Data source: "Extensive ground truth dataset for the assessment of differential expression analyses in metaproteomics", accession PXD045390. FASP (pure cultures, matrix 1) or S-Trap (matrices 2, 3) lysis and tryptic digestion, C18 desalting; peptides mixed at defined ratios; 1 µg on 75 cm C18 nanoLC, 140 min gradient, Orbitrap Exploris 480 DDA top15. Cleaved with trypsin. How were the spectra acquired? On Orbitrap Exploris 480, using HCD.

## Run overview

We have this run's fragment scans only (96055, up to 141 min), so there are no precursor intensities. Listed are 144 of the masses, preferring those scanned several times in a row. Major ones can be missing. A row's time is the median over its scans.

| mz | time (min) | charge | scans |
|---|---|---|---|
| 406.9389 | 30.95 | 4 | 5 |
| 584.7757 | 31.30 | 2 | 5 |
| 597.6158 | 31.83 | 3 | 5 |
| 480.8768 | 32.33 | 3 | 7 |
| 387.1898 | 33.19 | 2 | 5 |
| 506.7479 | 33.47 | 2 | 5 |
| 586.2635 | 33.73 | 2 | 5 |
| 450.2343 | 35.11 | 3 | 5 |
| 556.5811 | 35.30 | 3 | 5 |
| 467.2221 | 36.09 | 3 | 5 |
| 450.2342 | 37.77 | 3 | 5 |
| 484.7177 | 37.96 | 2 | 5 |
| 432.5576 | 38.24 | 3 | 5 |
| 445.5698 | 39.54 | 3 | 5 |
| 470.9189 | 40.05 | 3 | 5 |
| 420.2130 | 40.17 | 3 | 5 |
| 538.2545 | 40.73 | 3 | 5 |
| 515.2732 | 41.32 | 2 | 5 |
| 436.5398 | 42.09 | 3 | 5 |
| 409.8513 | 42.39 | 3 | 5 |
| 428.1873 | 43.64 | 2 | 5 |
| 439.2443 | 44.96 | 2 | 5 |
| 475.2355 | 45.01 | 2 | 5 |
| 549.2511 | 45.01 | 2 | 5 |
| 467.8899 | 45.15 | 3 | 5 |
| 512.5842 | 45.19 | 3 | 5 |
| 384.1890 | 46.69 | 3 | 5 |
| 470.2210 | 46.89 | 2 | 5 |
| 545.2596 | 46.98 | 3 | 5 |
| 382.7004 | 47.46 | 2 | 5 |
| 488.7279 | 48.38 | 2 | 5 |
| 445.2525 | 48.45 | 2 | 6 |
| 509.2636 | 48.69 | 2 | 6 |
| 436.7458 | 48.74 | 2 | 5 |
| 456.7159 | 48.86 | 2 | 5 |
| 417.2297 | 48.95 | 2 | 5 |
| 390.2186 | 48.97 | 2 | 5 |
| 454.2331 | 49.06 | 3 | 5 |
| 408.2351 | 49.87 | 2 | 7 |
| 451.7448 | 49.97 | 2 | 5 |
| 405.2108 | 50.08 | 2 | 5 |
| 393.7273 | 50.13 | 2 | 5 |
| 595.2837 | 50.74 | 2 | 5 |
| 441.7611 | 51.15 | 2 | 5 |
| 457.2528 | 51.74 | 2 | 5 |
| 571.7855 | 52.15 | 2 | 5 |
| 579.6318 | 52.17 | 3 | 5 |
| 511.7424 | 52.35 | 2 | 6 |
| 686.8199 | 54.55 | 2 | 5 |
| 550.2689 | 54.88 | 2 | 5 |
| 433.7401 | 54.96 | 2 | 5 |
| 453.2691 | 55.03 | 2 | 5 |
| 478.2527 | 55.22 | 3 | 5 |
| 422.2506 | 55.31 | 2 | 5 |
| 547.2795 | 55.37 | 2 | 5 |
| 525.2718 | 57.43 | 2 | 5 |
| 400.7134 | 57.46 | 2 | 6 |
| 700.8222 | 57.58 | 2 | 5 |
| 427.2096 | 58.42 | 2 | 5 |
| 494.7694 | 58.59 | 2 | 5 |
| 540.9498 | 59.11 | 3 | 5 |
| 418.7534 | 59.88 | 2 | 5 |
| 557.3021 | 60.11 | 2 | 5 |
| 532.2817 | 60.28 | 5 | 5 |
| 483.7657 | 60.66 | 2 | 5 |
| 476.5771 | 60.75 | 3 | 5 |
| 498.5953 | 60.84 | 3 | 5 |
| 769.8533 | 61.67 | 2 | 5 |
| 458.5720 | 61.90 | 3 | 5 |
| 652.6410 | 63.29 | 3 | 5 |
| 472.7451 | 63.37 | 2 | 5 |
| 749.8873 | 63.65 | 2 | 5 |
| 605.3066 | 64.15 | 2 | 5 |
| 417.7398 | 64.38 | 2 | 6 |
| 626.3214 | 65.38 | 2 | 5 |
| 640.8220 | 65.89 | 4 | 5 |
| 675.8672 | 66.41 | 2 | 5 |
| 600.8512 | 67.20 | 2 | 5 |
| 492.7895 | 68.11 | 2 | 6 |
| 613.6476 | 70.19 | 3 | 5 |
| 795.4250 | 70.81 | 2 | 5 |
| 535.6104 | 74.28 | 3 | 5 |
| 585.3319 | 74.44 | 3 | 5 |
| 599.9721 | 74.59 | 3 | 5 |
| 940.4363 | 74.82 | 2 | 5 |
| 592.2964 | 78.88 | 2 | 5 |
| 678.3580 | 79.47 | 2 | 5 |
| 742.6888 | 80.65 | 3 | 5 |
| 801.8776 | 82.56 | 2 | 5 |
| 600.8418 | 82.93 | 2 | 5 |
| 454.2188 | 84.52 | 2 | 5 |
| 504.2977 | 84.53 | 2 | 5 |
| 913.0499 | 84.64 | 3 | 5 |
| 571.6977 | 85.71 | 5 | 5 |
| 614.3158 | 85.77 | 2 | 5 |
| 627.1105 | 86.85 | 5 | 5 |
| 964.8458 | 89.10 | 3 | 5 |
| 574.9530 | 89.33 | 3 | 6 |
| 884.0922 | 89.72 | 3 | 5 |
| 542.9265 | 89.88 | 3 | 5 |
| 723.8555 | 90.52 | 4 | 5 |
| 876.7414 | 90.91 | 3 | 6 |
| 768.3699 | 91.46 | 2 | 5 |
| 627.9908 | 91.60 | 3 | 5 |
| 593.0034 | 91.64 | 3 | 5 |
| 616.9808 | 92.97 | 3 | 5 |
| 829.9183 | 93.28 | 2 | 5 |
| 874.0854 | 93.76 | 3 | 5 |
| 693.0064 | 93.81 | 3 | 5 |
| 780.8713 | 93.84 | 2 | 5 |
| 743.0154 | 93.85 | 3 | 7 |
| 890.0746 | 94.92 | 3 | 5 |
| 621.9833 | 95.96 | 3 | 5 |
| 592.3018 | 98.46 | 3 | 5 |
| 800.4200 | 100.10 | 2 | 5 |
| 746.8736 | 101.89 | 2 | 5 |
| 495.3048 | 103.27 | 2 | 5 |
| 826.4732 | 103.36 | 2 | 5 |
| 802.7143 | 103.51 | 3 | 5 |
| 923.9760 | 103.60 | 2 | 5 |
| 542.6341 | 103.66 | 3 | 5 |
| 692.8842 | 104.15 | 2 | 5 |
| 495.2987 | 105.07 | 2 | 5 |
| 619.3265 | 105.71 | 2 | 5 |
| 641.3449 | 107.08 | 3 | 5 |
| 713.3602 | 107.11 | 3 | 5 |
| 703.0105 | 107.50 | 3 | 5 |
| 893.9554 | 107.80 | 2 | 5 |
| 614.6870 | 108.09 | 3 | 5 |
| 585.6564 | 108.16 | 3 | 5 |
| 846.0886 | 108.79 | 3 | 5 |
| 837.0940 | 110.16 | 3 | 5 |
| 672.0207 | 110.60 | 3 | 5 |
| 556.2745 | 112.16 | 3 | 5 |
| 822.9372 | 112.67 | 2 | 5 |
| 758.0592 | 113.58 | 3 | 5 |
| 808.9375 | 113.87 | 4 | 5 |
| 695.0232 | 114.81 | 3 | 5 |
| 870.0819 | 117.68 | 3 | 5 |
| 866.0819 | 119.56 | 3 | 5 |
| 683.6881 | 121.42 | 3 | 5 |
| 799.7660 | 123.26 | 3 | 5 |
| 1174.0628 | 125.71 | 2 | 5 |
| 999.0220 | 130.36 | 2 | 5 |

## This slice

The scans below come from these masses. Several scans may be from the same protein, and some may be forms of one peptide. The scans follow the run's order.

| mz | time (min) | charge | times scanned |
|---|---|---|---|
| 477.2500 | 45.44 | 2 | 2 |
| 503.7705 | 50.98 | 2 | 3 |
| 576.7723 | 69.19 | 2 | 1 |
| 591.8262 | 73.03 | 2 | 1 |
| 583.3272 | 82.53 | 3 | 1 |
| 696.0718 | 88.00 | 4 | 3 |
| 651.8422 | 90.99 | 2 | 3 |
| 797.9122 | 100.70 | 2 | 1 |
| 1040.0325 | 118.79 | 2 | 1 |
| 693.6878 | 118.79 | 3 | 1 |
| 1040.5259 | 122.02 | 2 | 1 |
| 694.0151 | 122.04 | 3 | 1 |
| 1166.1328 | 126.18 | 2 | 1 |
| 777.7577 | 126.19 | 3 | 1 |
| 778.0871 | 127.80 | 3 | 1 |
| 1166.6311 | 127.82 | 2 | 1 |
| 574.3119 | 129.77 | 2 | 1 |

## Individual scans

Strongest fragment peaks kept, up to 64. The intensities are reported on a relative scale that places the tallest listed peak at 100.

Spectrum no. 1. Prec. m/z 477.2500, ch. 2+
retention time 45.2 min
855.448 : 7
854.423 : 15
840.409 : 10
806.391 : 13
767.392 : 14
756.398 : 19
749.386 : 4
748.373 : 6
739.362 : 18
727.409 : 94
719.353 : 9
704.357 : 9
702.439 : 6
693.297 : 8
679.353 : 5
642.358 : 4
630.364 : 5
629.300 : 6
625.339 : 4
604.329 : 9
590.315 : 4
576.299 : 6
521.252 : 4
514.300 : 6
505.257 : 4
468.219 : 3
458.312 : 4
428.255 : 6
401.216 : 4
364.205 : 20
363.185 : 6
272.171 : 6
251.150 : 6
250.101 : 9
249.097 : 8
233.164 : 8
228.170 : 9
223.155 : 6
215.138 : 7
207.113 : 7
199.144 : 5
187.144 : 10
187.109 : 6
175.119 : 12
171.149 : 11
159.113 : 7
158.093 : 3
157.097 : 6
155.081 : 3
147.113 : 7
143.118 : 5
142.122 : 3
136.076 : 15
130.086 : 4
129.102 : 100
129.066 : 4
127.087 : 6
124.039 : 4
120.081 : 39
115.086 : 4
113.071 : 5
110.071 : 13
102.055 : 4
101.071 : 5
Proposed peptides:
#1 ITYGDGTVK	strong, 90%
Source protein: Aconitate hydratase (acnA, Q1MAL8, Rhizobium johnstonii)
Fragment annotation:
* 129.10 = y1-H2O
* 130.09 = y1-NH3
* 136.08 = imm Y
* 147.11 = y1
* 187.14 = a2
* 215.14 = b2
* 228.17 = y2-H2O
* 576.30 = y6
* 739.36 = y7
* 840.41 = y8

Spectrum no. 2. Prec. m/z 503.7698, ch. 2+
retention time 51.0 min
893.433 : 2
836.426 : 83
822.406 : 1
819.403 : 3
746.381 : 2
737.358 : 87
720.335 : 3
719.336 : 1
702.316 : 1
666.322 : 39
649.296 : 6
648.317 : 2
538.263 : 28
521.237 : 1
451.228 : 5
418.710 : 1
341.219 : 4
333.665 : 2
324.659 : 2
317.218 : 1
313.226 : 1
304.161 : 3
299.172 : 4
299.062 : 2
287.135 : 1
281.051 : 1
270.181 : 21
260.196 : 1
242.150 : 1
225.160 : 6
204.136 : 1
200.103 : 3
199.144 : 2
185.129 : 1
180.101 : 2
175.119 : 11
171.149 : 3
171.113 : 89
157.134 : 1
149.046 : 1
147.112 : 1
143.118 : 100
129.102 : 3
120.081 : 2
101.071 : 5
Proposed peptides:
#1 AVVAQSFER	very strong, 99%
Source protein: Aconitate hydratase (acnA, Q1MAL8, Rhizobium johnstonii)
Fragment annotation:
* 101.07 = imm Q
* 120.08 = imm F
* 143.12 = a2
* 171.11 = b2
* 171.15 = VV-CO internal
* 175.12 = y1
* 199.14 = VV internal
* 200.10 = AQ internal
* 270.18 = b3
* 287.14 = y2-NH3
* 299.17 = VAQ internal
* 304.16 = y2
* 313.23 = a4
* 324.66 = y5-H2O²⁺
* 333.67 = y5²⁺
* 341.22 = b4
* 451.23 = y3
* 521.24 = y4-NH3
* 538.26 = y4
* 649.30 = y5-NH3
* 666.32 = y5
* 720.34 = y6-NH3
* 737.36 = y6
* 819.40 = y7-NH3
* 836.43 = y7

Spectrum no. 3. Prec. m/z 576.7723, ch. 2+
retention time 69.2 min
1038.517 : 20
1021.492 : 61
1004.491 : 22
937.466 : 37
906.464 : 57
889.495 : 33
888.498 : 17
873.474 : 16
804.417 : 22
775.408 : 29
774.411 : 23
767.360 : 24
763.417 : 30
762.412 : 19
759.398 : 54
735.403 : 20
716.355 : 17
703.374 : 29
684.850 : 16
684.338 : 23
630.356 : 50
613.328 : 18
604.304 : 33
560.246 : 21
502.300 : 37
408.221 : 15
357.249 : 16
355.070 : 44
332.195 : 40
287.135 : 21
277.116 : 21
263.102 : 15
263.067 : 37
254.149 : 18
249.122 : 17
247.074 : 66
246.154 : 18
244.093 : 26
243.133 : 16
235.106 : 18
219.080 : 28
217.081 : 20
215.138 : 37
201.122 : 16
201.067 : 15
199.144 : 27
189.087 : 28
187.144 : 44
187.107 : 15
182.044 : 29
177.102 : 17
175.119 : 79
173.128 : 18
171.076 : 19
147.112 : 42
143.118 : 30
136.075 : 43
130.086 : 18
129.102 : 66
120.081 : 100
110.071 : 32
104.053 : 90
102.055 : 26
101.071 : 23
Proposed peptides:
#1 MDFEQAVGGAK	very strong, 99%
Source protein: Uncharacterized protein (RL0537, Q1MLX2, Rhizobium johnstonii)
Fragment annotation:
* 101.07 = imm Q
* 102.06 = imm E
* 104.05 = imm M
* 120.08 = imm F
* 129.10 = y1-H2O
* 130.09 = y1-NH3
* 147.11 = y1
* 201.12 = y2-NH3
* 219.08 = a2
* 247.07 = b2
* 332.20 = y4
* 502.30 = y6
* 613.33 = y7-NH3
* 630.36 = y7
* 759.40 = y8
* 906.46 = y9
* 1021.49 = y10

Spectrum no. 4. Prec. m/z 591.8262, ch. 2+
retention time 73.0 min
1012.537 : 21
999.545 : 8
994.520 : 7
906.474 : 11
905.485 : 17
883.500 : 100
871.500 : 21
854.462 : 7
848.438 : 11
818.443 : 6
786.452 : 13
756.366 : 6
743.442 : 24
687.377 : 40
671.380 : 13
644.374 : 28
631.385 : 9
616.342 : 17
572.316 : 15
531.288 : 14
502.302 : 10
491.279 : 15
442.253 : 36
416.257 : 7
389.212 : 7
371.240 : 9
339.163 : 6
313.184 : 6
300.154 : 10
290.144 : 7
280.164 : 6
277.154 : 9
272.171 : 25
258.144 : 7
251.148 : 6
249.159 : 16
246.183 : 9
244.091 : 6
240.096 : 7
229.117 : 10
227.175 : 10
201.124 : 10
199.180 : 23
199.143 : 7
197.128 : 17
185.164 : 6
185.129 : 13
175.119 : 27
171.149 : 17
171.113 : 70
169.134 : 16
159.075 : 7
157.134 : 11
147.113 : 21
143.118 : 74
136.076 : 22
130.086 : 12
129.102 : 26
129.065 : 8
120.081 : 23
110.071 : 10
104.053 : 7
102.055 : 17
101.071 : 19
Proposed peptides:
#1 AVEPVANLVDR	very strong, 99%
Source protein: Uncharacterized protein (RL0537, Q1MLX2, Rhizobium johnstonii)
Fragment annotation:
* 102.06 = imm E
* 143.12 = a2
* 169.13 = PV-CO internal
* 171.11 = b2
* 175.12 = y1
* 197.13 = PV internal
* 201.12 = VE-CO internal
* 229.12 = VE internal
* 290.14 = y2
* 300.15 = b3
* 389.21 = y3
* 442.25 = y8²⁺
* 502.30 = y4
* 616.34 = y5
* 687.38 = y6
* 786.45 = y7
* 883.50 = y8
* 994.52 = y9-H2O
* 1012.54 = y9
Probable co-eluting peptide: LAQQVIDQLR, 2+, precursor 592.34. Ions: b2 185.13, b3 313.18, y4 531.29, y5 644.37, y6 743.44, y7 871.50

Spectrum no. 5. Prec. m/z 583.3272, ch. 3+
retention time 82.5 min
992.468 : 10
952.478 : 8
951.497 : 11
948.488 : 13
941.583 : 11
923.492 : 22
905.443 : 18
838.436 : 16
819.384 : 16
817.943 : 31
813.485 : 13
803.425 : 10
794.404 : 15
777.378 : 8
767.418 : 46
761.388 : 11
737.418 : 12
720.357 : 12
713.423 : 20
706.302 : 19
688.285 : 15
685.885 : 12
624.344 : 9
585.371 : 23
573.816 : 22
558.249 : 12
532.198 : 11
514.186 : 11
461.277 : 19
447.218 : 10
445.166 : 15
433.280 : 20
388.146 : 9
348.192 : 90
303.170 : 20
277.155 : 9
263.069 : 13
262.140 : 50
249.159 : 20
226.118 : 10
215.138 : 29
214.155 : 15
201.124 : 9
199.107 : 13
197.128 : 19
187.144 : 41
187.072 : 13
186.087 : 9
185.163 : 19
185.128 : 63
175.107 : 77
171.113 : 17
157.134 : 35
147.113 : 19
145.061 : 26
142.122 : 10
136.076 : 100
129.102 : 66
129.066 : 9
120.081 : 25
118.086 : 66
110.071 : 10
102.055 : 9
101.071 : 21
Proposed peptides:
#1 ITYGDGTVKEVPLLSR	strong, 90%
Source protein: Aconitate hydratase (acnA, Q1MAL8, Rhizobium johnstonii)
Fragment annotation:
* 102.06 = imm E
* 136.08 = imm Y
* 187.14 = a2
* 197.13 = b2-H2O
* 215.14 = b2
* 585.37 = y5
* 685.89 = y13²⁺
* 767.42 = y14²⁺
* 813.49 = y7
* 817.94 = y15²⁺
* 941.58 = y8
Probable co-eluting peptide: IAYIGSDGQSGV, 2+, precursor 583.79. Ions: y1 118.09, y2 175.11, b2 185.13, y3 262.14, b3 348.19, y5 447.22, b4 461.28, y8 706.30, b7 720.36, b8 777.38, y9 819.38, b9 905.44, b10 992.47

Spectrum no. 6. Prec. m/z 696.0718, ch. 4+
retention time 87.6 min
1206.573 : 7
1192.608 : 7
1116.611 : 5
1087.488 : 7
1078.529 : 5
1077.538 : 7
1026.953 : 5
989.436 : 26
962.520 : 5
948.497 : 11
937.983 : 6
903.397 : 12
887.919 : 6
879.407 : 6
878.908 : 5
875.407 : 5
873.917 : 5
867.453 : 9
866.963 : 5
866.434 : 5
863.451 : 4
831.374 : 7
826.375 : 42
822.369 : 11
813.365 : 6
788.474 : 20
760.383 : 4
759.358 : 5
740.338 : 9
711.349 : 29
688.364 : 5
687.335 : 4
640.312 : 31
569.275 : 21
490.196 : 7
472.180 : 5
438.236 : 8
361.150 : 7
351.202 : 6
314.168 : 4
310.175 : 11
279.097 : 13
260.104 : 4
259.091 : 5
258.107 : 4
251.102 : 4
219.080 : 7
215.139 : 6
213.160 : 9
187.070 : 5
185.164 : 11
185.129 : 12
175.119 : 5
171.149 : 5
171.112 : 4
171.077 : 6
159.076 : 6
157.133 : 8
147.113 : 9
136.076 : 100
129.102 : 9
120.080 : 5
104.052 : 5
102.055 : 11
Proposed peptides:
#1 EGGYTIHYPSKEETSIYDAAMQYK	strong, 90%
Source protein: Aconitate hydratase (acnA, Q1MAL8, Rhizobium johnstonii)
Fragment annotation:
* 102.06 = a1
* 104.05 = imm M
* 129.10 = y1-H2O
* 136.08 = imm Y
* 147.11 = y1
* 159.08 = a2
* 187.07 = b2
* 215.14 = TI internal
* 251.10 = YD-CO internal
* 258.11 = DAA internal
* 259.09 = EE internal
* 260.10 = MQ internal
* 279.10 = YD internal
* 310.18 = y2
* 438.24 = y3
* 490.20 = b5-H2O
* 569.28 = y4
* 640.31 = y5
* 711.35 = y6
* 740.34 = b7-H2O
* 826.38 = y7
* 831.37 = b15-H2O²⁺
* 887.92 = b16-H2O²⁺
* 903.40 = b8-H2O
* 989.44 = y8
* 1026.95 = b18-H2O²⁺
* 1087.49 = b10-H2O
Probable co-eluting peptide: LAEEC(+57.02)PNLIGFK, 2+, precursor 695.85. Ions: b2 185.13, b3 314.17, y3 351.20, y8 948.50, y9 1077.54, y10 1206.57

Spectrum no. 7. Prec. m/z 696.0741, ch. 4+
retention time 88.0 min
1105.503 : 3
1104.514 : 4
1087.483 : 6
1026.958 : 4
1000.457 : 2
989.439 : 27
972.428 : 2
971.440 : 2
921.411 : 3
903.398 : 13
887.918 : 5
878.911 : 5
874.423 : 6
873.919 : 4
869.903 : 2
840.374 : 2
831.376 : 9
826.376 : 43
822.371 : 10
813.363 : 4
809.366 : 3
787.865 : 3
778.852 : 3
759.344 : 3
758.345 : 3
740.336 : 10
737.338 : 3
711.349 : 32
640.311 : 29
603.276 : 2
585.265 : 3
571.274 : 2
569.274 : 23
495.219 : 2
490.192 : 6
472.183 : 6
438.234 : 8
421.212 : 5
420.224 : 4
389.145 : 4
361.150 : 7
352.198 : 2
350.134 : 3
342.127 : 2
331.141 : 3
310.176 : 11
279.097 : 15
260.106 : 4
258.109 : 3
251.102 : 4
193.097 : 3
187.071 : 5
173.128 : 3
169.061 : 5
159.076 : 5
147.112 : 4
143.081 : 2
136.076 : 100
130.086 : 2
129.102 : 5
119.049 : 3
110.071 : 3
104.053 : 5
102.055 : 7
The same precursor as scan 6 and at about the same time. Recurring here: scan 6's y1, y2, y3, y4, y5, y6, y7 and y8.
Proposed peptides:
#1 EGGYTIHYPSKEETSIYDAAMQYK	very strong, 99%
Source protein: Aconitate hydratase (acnA, Q1MAL8, Rhizobium johnstonii)
Fragment annotation:
* 102.06 = a1
* 104.05 = imm M
* 110.07 = imm H
* 129.10 = y1-H2O
* 130.09 = y1-NH3
* 136.08 = imm Y
* 143.08 = AA internal
* 147.11 = y1
* 159.08 = a2
* 169.06 = b2-H2O
* 187.07 = b2
* 251.10 = YD-CO internal
* 258.11 = DAA internal
* 260.11 = MQ internal
* 279.10 = YD internal
* 310.18 = y2
* 331.14 = AMQ internal
* 350.13 = YDA internal
* 352.20 = TIH internal
* 389.15 = b4-H2O
* 420.22 = y3-H2O
* 421.21 = y3-NH3
* 438.23 = y3
* 490.19 = b5-H2O
* 495.22 = y8²⁺
* 569.27 = y4
* 571.27 = PSKEE internal
* 603.28 = b6-H2O
* 640.31 = y5
* 711.35 = y6
* 737.34 = b13-H2O²⁺
* 740.34 = b7-H2O
* 758.35 = b7
* 787.87 = b14-H2O²⁺
* 826.38 = y7
* 831.38 = b15-H2O²⁺
* 840.37 = b15²⁺
* 887.92 = b16-H2O²⁺
* 903.40 = b8-H2O
* 921.41 = b8
* 989.44 = y8
* 1000.46 = b9-H2O
* 1026.96 = b18-H2O²⁺
* 1087.48 = b10-H2O
* 1105.50 = b10

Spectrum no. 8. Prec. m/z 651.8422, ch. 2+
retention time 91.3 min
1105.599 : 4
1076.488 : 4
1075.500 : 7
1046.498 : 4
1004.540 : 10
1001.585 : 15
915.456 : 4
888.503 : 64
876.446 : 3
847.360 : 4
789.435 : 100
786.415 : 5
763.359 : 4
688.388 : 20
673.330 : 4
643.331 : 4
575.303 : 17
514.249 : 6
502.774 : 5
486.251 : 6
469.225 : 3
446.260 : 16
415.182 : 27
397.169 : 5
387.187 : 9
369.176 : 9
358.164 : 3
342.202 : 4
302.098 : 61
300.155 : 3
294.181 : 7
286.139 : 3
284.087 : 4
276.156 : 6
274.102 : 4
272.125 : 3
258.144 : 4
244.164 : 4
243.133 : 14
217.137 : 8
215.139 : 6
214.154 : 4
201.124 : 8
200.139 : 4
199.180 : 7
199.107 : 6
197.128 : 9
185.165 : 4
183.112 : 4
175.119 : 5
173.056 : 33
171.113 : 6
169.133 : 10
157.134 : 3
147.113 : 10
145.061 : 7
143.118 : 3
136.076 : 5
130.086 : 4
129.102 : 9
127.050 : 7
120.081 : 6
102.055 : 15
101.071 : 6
Proposed peptides:
#1 GDELVTIEGLEK	very strong, 99%
Source protein: Aconitate hydratase (acnA, Q1MAL8, Rhizobium johnstonii)
Fragment annotation:
* 102.06 = imm E
* 129.10 = y1-H2O
* 130.09 = y1-NH3
* 143.12 = GL-CO internal
* 145.06 = a2
* 147.11 = y1
* 171.11 = GL internal
* 173.06 = b2
* 183.11 = VT-H2O internal
* 197.13 = TI-H2O internal
* 201.12 = VT internal
* 215.14 = TI internal
* 243.13 = EL internal
* 258.14 = y2-H2O
* 274.10 = a3
* 276.16 = y2
* 284.09 = b3-H2O
* 300.16 = IEG internal
* 302.10 = b3
* 342.20 = ELV internal
* 387.19 = a4
* 397.17 = b4-H2O
* 415.18 = b4
* 446.26 = y4
* 514.25 = b5
* 575.30 = y5
* 643.33 = p-NH3²⁺
* 688.39 = y6
* 789.44 = y7
* 888.50 = y8
* 1001.59 = y9

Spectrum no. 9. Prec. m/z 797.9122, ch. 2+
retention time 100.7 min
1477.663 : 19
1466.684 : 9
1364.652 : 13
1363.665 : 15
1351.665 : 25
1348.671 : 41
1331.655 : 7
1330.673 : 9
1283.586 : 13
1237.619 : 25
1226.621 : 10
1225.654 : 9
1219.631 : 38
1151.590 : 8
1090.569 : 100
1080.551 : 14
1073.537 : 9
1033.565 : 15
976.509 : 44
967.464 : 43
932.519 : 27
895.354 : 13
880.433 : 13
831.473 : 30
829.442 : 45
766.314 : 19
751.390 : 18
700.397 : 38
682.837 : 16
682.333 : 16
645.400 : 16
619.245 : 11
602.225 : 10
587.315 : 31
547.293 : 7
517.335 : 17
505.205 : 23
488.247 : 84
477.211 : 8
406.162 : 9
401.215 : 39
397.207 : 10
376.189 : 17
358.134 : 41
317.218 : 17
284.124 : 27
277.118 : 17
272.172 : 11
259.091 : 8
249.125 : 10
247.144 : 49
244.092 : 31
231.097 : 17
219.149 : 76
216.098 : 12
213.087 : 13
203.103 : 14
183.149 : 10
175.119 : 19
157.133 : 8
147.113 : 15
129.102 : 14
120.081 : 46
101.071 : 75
Proposed peptides:
#1 VFEEGTTWQSLGLK	very strong, 99%
Source protein: Aconitate hydratase (acnA, Q1MAL8, Rhizobium johnstonii)
Fragment annotation:
* 101.07 = imm Q
* 120.08 = imm F
* 129.10 = y1-H2O
* 147.11 = y1
* 219.15 = a2
* 247.14 = b2
* 317.22 = y3
* 376.19 = b3
* 406.16 = FEE internal
* 517.34 = y5
* 831.47 = y7
* 932.52 = y8
* 1033.57 = y9
* 1219.63 = y11
* 1330.67 = y12-H2O
* 1331.66 = y12-NH3
* 1348.67 = y12

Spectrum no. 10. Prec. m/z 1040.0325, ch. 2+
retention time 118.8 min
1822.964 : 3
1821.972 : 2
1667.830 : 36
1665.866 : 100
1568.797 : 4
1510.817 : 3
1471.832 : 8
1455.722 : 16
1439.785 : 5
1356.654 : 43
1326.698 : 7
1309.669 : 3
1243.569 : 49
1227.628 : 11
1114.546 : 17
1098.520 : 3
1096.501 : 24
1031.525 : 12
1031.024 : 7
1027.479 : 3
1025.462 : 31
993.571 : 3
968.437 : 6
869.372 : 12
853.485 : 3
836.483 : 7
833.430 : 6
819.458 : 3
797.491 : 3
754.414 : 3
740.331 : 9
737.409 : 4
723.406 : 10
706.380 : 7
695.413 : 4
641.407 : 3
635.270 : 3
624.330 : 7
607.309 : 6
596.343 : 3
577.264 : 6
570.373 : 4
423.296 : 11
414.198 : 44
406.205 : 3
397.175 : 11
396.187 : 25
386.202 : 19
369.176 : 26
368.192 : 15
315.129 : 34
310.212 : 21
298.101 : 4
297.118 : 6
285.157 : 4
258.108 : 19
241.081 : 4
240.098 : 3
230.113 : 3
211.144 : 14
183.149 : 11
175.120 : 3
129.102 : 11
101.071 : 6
Proposed peptides:
#1 QEGVPLVIFAGVEYGNGSSR	very strong, 99%
Source protein: Aconitate hydratase (acnA, Q1MAL8, Rhizobium johnstonii)
Fragment annotation:
* 101.07 = a1
* 175.12 = y1
* 183.15 = PL-CO internal
* 211.14 = PL internal
* 230.11 = a2
* 240.10 = b2-H2O
* 241.08 = b2-NH3
* 258.11 = b2
* 297.12 = b3-H2O
* 298.10 = b3-NH3
* 310.21 = VPL internal
* 315.13 = b3
* 386.20 = a4
* 396.19 = b4-H2O
* 397.18 = b4-NH3
* 406.21 = y4
* 414.20 = b4
* 423.30 = PLVI internal
* 577.26 = y6
* 596.34 = a6
* 607.31 = b6-NH3
* 624.33 = b6
* 706.38 = b7-NH3
* 723.41 = b7
* 740.33 = y7
* 819.46 = b8-NH3
* 833.43 = y16²⁺
* 836.48 = b8
* 869.37 = y8
* 968.44 = y9
* 1025.46 = y10
* 1031.02 = p-H2O²⁺
* 1031.53 = p-NH3²⁺
* 1096.50 = y11
* 1243.57 = y12
* 1356.65 = y13
* 1455.72 = y14
* 1568.80 = y15
* 1665.87 = y16
* 1821.97 = y18
* 1822.96 = y18 13C
Probable co-eluting peptide: ENLAAAALVLPNDAVSELNR, 2+, precursor 1040.56. Ions: y10 1114.55, y11 1227.63, y12 1326.70, y13 1439.79, y14 1510.82

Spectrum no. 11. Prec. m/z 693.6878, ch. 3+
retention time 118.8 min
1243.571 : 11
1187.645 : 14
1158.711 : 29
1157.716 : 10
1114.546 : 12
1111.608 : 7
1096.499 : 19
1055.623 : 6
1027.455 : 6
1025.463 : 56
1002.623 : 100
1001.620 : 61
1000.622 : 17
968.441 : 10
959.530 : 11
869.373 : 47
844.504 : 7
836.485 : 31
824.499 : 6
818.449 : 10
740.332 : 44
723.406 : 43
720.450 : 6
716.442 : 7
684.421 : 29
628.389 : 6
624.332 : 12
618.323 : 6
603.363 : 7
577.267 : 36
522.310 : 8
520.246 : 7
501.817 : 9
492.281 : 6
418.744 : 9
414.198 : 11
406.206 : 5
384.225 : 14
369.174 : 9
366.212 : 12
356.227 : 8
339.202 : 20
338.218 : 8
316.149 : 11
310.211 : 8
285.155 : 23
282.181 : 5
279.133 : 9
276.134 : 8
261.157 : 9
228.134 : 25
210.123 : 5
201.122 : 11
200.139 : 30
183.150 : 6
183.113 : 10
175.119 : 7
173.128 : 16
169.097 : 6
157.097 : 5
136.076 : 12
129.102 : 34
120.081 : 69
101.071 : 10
The same neutral mass as scan 10, in a different charge state and at about the same time. Shared peaks include scan 10's y4, y6, y7, y8, y9, y10, y11 and y12.
Proposed peptides:
#1 QEGVPLVIFAGVEYGNGSSR	very strong, 99%
Source protein: Aconitate hydratase (acnA, Q1MAL8, Rhizobium johnstonii)
Fragment annotation:
* 101.07 = a1
* 120.08 = imm F
* 136.08 = imm Y
* 175.12 = y1
* 228.13 = AGV internal
* 276.13 = FAG internal
* 310.21 = VPL internal
* 406.21 = y4
* 414.20 = b4
* 520.25 = y5
* 577.27 = y6
* 624.33 = b6
* 723.41 = b7
* 740.33 = y7
* 836.49 = b8
* 869.37 = y8
* 968.44 = y9
* 1025.46 = y10
* 1096.50 = y11
* 1111.61 = b11
* 1243.57 = y12

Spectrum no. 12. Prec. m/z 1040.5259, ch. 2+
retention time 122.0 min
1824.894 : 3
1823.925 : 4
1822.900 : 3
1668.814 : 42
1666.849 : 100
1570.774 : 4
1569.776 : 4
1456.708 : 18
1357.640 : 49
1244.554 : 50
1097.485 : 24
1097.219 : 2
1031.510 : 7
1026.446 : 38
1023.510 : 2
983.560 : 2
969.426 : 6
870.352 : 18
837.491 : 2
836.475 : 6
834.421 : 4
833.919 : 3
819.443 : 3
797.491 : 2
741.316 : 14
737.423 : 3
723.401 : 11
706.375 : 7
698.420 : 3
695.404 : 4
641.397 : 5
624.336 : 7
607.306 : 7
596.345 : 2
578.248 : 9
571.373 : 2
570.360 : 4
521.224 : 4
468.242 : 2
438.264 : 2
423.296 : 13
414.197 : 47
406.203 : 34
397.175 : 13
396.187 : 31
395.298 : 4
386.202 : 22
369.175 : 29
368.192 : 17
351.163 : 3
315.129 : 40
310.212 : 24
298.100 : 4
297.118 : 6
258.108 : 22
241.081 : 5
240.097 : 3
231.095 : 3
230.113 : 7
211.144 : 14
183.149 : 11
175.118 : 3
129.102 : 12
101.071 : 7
Compared with scan 10, this peptide measures about 0.99 Da heavier. Recurring here: that scan's b2, b3, b4, b6, b7, b8, y1 and y4. Moved by the same mass: that scan's y6 to 578.25, y7 to 741.32, y8 to 870.35, y9 to 969.43, y10 to 1026.45.
Proposed peptides:
#1 QEGVPLVIFAGVEYGN(+0.98)GSSR	very strong, 99%
Source protein: Aconitate hydratase (acnA, Q1MAL8, Rhizobium johnstonii)
Fragment annotation:
* 101.07 = a1
* 175.12 = y1
* 183.15 = PL-CO internal
* 211.14 = PL internal
* 230.11 = a2
* 240.10 = b2-H2O
* 241.08 = b2-NH3
* 258.11 = b2
* 297.12 = b3-H2O
* 298.10 = b3-NH3
* 310.21 = VPL internal
* 315.13 = b3
* 386.20 = a4
* 396.19 = b4-H2O
* 397.18 = b4-NH3
* 406.20 = y4
* 414.20 = b4
* 423.30 = PLVI internal
* 521.22 = y5
* 570.36 = PLVIF internal
* 578.25 = y6
* 607.31 = b6-NH3
* 624.34 = b6
* 641.40 = PLVIFA internal
* 695.40 = a7
* 706.38 = b7-NH3
* 723.40 = b7
* 741.32 = y7
* 833.92 = y16²⁺
* 834.42 = y16²⁺ 13C
* 836.48 = b8
* 870.35 = y8
* 969.43 = y9
* 983.56 = b9
* 1026.45 = y10
* 1031.51 = p-H2O²⁺
* 1097.49 = y11
* 1244.55 = y12
* 1357.64 = y13
* 1456.71 = y14
* 1569.78 = y15
* 1570.77 = y15 13C
* 1666.85 = y16
* 1822.90 = y18

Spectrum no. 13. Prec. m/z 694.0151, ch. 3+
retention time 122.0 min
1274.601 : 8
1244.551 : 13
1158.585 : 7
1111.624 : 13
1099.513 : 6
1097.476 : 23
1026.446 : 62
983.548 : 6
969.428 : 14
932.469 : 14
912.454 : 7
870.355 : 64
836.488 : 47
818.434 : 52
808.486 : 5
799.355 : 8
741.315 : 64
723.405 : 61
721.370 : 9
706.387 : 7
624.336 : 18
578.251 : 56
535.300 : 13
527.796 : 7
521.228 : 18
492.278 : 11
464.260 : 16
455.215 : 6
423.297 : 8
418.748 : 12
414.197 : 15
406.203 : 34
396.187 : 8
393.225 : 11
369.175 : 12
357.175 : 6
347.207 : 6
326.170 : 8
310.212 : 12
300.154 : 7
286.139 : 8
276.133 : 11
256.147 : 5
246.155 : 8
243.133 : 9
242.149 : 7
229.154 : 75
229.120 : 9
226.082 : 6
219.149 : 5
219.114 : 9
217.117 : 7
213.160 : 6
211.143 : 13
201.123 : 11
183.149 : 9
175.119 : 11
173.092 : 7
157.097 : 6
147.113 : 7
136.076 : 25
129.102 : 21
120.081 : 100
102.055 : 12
Same neutral mass as scan 12, at another charge and at about the same time. The peaks in common include that scan's y5, y6, y7, y8, y9, y10, y11 and y12.
Proposed peptides:
#1 QEGVPLVIFAGVEYGN(+0.98)GSSR	very strong, 99%
Source protein: Aconitate hydratase (acnA, Q1MAL8, Rhizobium johnstonii)
Fragment annotation:
* 102.06 = imm E
* 120.08 = imm F
* 129.10 = GV-CO internal
* 136.08 = imm Y
* 157.10 = GV internal
* 175.12 = y1
* 183.15 = PL-CO internal
* 201.12 = VE-CO internal
* 211.14 = PL internal
* 213.16 = LV internal
* 219.11 = FA internal
* 229.12 = VE internal
* 276.13 = FAG internal
* 286.14 = EGV internal
* 310.21 = VPL internal
* 357.18 = AGVE internal
* 396.19 = b4-H2O
* 406.20 = y4
* 414.20 = b4
* 423.30 = PLVI internal
* 521.23 = y5
* 578.25 = y6
* 624.34 = b6
* 723.41 = b7
* 741.32 = y7
* 808.49 = a8
* 836.49 = b8
* 870.36 = y8
* 969.43 = y9
* 983.55 = b9
* 1026.45 = y10
* 1097.48 = y11
* 1111.62 = b11
* 1244.55 = y12

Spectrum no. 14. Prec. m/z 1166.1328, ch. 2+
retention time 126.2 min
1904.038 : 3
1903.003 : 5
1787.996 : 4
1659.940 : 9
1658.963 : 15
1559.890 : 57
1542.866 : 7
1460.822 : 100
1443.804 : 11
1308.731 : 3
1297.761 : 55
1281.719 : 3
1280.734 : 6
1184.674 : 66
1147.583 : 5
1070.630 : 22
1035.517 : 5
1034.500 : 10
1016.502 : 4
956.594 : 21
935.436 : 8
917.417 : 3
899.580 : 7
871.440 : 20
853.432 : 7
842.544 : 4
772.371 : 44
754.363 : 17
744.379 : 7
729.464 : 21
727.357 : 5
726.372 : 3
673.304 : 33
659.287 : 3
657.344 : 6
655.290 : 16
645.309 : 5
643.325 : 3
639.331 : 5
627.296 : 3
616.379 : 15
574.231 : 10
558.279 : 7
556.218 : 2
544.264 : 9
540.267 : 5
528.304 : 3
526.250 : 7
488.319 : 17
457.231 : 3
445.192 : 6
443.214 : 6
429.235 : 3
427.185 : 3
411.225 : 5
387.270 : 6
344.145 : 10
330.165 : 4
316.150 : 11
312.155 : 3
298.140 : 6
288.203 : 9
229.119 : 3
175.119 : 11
Proposed peptides:
#1 VDTLDEVVYLNNGGILQTVLR	very strong, 99%
Source protein: Aconitate hydratase (acnA, Q1MAL8, Rhizobium johnstonii)
Fragment annotation:
* 175.12 = y1
* 229.12 = LD internal
* 288.20 = y2
* 298.14 = b3-H2O
* 312.16 = DTL-H2O internal
* 316.15 = b3
* 330.17 = DTL internal
* 344.15 = DEV internal
* 387.27 = y3
* 411.23 = b4-H2O
* 429.24 = b4
* 443.21 = DEVV internal
* 445.19 = DTLD internal
* 457.23 = LDEV internal
* 488.32 = y4
* 526.25 = b5-H2O
* 544.26 = b5
* 616.38 = y5
* 645.31 = a6
* 655.29 = b6-H2O
* 673.30 = b6
* 729.46 = y6
* 744.38 = a7
* 754.36 = b7-H2O
* 772.37 = b7
* 842.54 = y7
* 853.43 = b8-H2O
* 871.44 = b8
* 899.58 = y8
* 956.59 = y9
* 1016.50 = b9-H2O
* 1034.50 = b9
* 1070.63 = y10
* 1147.58 = b10
* 1184.67 = y11
* 1280.73 = y12-NH3
* 1297.76 = y12
* 1443.80 = y13-NH3
* 1460.82 = y13
* 1542.87 = y14-NH3
* 1559.89 = y14
* 1658.96 = y15
* 1788.00 = y16
* 1903.00 = y17

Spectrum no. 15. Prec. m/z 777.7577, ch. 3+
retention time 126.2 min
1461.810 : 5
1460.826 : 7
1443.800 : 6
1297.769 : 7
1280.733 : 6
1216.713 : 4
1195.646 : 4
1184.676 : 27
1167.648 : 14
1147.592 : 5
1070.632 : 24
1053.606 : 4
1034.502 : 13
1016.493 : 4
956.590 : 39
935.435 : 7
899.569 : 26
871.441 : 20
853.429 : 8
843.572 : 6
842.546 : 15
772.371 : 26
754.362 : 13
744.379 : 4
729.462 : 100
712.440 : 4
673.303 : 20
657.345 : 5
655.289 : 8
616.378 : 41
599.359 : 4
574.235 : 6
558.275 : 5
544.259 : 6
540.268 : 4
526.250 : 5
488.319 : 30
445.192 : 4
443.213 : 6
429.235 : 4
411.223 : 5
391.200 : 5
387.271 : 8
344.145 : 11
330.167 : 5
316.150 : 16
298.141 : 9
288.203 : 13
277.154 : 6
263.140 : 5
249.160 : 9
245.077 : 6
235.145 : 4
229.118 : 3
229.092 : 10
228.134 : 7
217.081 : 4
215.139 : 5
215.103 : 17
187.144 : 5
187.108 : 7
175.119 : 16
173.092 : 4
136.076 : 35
Same neutral mass as scan 14, at another charge and at about the same time. Shared peaks include scan 14's y6, y7, y8, y9, y10, y11, y12 and y13.
Proposed peptides:
#1 VDTLDEVVYLNNGGILQTVLR	very strong, 99%
Source protein: Aconitate hydratase (acnA, Q1MAL8, Rhizobium johnstonii)
Fragment annotation:
* 136.08 = imm Y
* 175.12 = y1
* 187.11 = a2
* 187.14 = TL-CO internal
* 215.10 = b2
* 215.14 = TL internal
* 217.08 = DT internal
* 228.13 = LN internal
* 229.09 = NN internal
* 229.12 = LD internal
* 235.15 = VY-CO internal
* 245.08 = DE internal
* 249.16 = YL-CO internal
* 263.14 = VY internal
* 277.15 = YL internal
* 288.20 = y2
* 298.14 = b3-H2O
* 316.15 = b3
* 330.17 = DTL internal
* 344.15 = DEV internal
* 387.27 = y3
* 391.20 = YLN internal
* 411.22 = b4-H2O
* 429.24 = b4
* 443.21 = DEVV internal
* 445.19 = DTLD internal
* 488.32 = y4
* 526.25 = b5-H2O
* 544.26 = b5
* 616.38 = y5
* 655.29 = b6-H2O
* 673.30 = b6
* 712.44 = y6-NH3
* 729.46 = y6
* 744.38 = a7
* 754.36 = b7-H2O
* 772.37 = b7
* 842.55 = y7
* 853.43 = b8-H2O
* 871.44 = b8
* 899.57 = y8
* 956.59 = y9
* 1016.49 = b9-H2O
* 1034.50 = b9
* 1053.61 = y10-NH3
* 1070.63 = y10
* 1147.59 = b10
* 1167.65 = y11-NH3
* 1184.68 = y11
* 1280.73 = y12-NH3
* 1297.77 = y12
* 1443.80 = y13-NH3
* 1460.83 = y13

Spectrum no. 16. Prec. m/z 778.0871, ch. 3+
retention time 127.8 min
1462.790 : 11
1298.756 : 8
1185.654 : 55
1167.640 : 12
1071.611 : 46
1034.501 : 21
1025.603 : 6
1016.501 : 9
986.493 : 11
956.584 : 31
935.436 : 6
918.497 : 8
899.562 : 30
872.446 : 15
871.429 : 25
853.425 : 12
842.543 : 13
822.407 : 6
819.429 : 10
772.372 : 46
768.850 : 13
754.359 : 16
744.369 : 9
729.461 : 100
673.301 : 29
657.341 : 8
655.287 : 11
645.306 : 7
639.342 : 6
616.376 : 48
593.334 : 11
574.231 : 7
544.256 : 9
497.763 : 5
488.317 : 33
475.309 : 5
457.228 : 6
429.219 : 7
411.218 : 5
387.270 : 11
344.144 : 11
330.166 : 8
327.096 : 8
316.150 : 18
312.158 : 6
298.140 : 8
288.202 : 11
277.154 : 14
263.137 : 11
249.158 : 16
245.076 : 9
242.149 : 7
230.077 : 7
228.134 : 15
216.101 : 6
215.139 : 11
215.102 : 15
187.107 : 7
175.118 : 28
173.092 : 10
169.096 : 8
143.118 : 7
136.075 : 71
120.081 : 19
Relative to scan 15, this peptide measures about 0.99 Da heavier. Recurring here: that scan's y2, y3, y4, y5, y6, y7, y8 and y9. Shifted by that mass: scan 15's y10 to 1071.61, y11 to 1185.65.
Proposed peptides:
#1 VDTLDEVVYLNN(+0.98)GGILQTVLR	very strong, 98%
Source protein: Aconitate hydratase (acnA, Q1MAL8, Rhizobium johnstonii)
Fragment annotation:
* 136.08 = imm Y
* 175.12 = y1
* 187.11 = a2
* 215.10 = b2
* 215.14 = TL internal
* 228.13 = LN internal
* 230.08 = NN(+0.98) internal
* 242.15 = LQ internal
* 245.08 = DE internal
* 249.16 = YL-CO internal
* 263.14 = VY internal
* 277.15 = YL internal
* 288.20 = y2
* 298.14 = b3-H2O
* 316.15 = b3
* 330.17 = DTL internal
* 344.14 = DEV internal
* 387.27 = y3
* 411.22 = b4-H2O
* 457.23 = LDEV internal
* 488.32 = y4
* 544.26 = b5
* 593.33 = y11²⁺
* 616.38 = y5
* 645.31 = a6
* 655.29 = b6-H2O
* 673.30 = b6
* 729.46 = y6
* 744.37 = a7
* 754.36 = b7-H2O
* 772.37 = b7
* 842.54 = y7
* 853.43 = b8-H2O
* 899.56 = y8
* 956.58 = y9
* 1034.50 = b9
* 1071.61 = y10
* 1167.64 = y11-H2O
* 1185.65 = y11

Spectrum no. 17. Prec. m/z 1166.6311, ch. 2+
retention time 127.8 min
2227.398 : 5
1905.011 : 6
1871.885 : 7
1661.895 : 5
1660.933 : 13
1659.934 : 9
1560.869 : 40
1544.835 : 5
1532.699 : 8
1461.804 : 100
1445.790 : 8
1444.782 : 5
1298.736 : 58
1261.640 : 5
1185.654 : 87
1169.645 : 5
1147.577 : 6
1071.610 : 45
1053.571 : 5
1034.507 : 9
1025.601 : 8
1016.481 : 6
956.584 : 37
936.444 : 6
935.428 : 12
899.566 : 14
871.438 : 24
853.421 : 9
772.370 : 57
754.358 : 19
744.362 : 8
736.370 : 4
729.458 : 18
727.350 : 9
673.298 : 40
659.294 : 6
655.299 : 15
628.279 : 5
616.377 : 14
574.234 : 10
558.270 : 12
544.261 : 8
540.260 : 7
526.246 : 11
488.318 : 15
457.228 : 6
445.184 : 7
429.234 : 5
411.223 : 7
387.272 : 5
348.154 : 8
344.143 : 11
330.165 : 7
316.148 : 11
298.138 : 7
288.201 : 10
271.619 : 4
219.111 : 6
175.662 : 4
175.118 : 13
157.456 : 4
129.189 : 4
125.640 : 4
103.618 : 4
The same neutral mass as scan 16, at another charge and at about the same time. Recurring here: that scan's y3, y4, y5, y6, y8, y9, y10 and y11.
Proposed peptides:
#1 VDTLDEVVYLNN(+0.98)GGILQTVLR	very strong, 99%
Source protein: Aconitate hydratase (acnA, Q1MAL8, Rhizobium johnstonii)
Fragment annotation:
* 175.12 = y1
* 288.20 = y2
* 298.14 = b3-H2O
* 316.15 = b3
* 330.17 = DTL internal
* 344.14 = DEV internal
* 387.27 = y3
* 411.22 = b4-H2O
* 429.23 = b4
* 457.23 = LDEV internal
* 488.32 = y4
* 526.25 = b5-H2O
* 544.26 = b5
* 616.38 = y5
* 655.30 = b6-H2O
* 673.30 = b6
* 729.46 = y6
* 754.36 = b7-H2O
* 772.37 = b7
* 853.42 = b8-H2O
* 871.44 = b8
* 899.57 = y8
* 956.58 = y9
* 1016.48 = b9-H2O
* 1034.51 = b9
* 1071.61 = y10
* 1147.58 = b10
* 1185.65 = y11
* 1261.64 = b11
* 1298.74 = y12
* 1444.78 = y13-NH3
* 1445.79 = y13-NH3 13C
* 1461.80 = y13
* 1560.87 = y14
* 1659.93 = y15
* 1660.93 = y15 13C

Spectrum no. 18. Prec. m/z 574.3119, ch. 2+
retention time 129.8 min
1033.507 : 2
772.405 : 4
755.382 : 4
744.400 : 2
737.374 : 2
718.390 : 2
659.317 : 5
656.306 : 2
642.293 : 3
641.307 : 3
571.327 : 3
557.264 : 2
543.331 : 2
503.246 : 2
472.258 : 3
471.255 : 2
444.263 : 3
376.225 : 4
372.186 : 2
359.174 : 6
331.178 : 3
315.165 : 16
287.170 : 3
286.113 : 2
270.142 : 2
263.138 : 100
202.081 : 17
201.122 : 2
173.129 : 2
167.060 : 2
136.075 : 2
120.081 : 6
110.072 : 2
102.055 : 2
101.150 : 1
Proposed peptides:
#1 SNLVGMGIIPF	very strong, 99%
Source protein: Aconitate hydratase (acnA, Q1MAL8, Rhizobium johnstonii)
Fragment annotation:
* 120.08 = imm F
* 202.08 = b2
* 263.14 = y2
* 287.17 = a3
* 315.17 = b3
* 359.17 = GMGI internal
* 376.23 = y3
* 471.26 = b5
* 641.31 = b7-H2O
* 642.29 = b7-NH3
* 659.32 = b7
* 755.38 = b8-NH3
* 772.41 = b8

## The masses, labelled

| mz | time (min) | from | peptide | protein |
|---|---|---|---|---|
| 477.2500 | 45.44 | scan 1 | ITYGDGTVK | acnA |
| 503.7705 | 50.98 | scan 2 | AVVAQSFER | acnA |
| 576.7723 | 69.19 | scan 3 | MDFEQAVGGAK | Uncharacterized protein (Q1MLX2) |
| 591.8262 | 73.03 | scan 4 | AVEPVANLVDR | Uncharacterized protein (Q1MLX2) |
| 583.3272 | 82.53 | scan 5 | ITYGDGTVKEVPLLSR | acnA |
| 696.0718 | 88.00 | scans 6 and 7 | EGGYTIHYPSKEETSIYDAAMQYK | acnA |
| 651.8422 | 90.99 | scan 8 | GDELVTIEGLEK | acnA |
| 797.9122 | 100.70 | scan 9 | VFEEGTTWQSLGLK | acnA |
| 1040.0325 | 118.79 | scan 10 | QEGVPLVIFAGVEYGNGSSR | acnA |
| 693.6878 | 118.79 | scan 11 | QEGVPLVIFAGVEYGNGSSR | acnA |
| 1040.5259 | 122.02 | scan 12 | QEGVPLVIFAGVEYGN(+0.98)GSSR | acnA |
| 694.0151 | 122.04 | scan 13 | QEGVPLVIFAGVEYGN(+0.98)GSSR | acnA |
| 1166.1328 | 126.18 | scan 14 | VDTLDEVVYLNNGGILQTVLR | acnA |
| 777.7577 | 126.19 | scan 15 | VDTLDEVVYLNNGGILQTVLR | acnA |
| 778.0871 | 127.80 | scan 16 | VDTLDEVVYLNN(+0.98)GGILQTVLR | acnA |
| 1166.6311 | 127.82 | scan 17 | VDTLDEVVYLNN(+0.98)GGILQTVLR | acnA |
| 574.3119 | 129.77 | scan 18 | SNLVGMGIIPF | acnA |

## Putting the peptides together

- Scans 1, 2, 5, 6, 7, 8, 9, 10, 11, 12, 13, 14, 15, 16, 17 and 18: 9 peptides of Aconitate hydratase (acnA, Q1MAL8, Rhizobium johnstonii). These scans cover residues 740-783, 797-805, 809-845 and 856-892 of its 896 residues.
- Scans 3 and 4: 2 peptides of Uncharacterized protein (RL0537, Q1MLX2, Rhizobium johnstonii). These scans cover residues 268-278 and 295-305 of its 319 residues.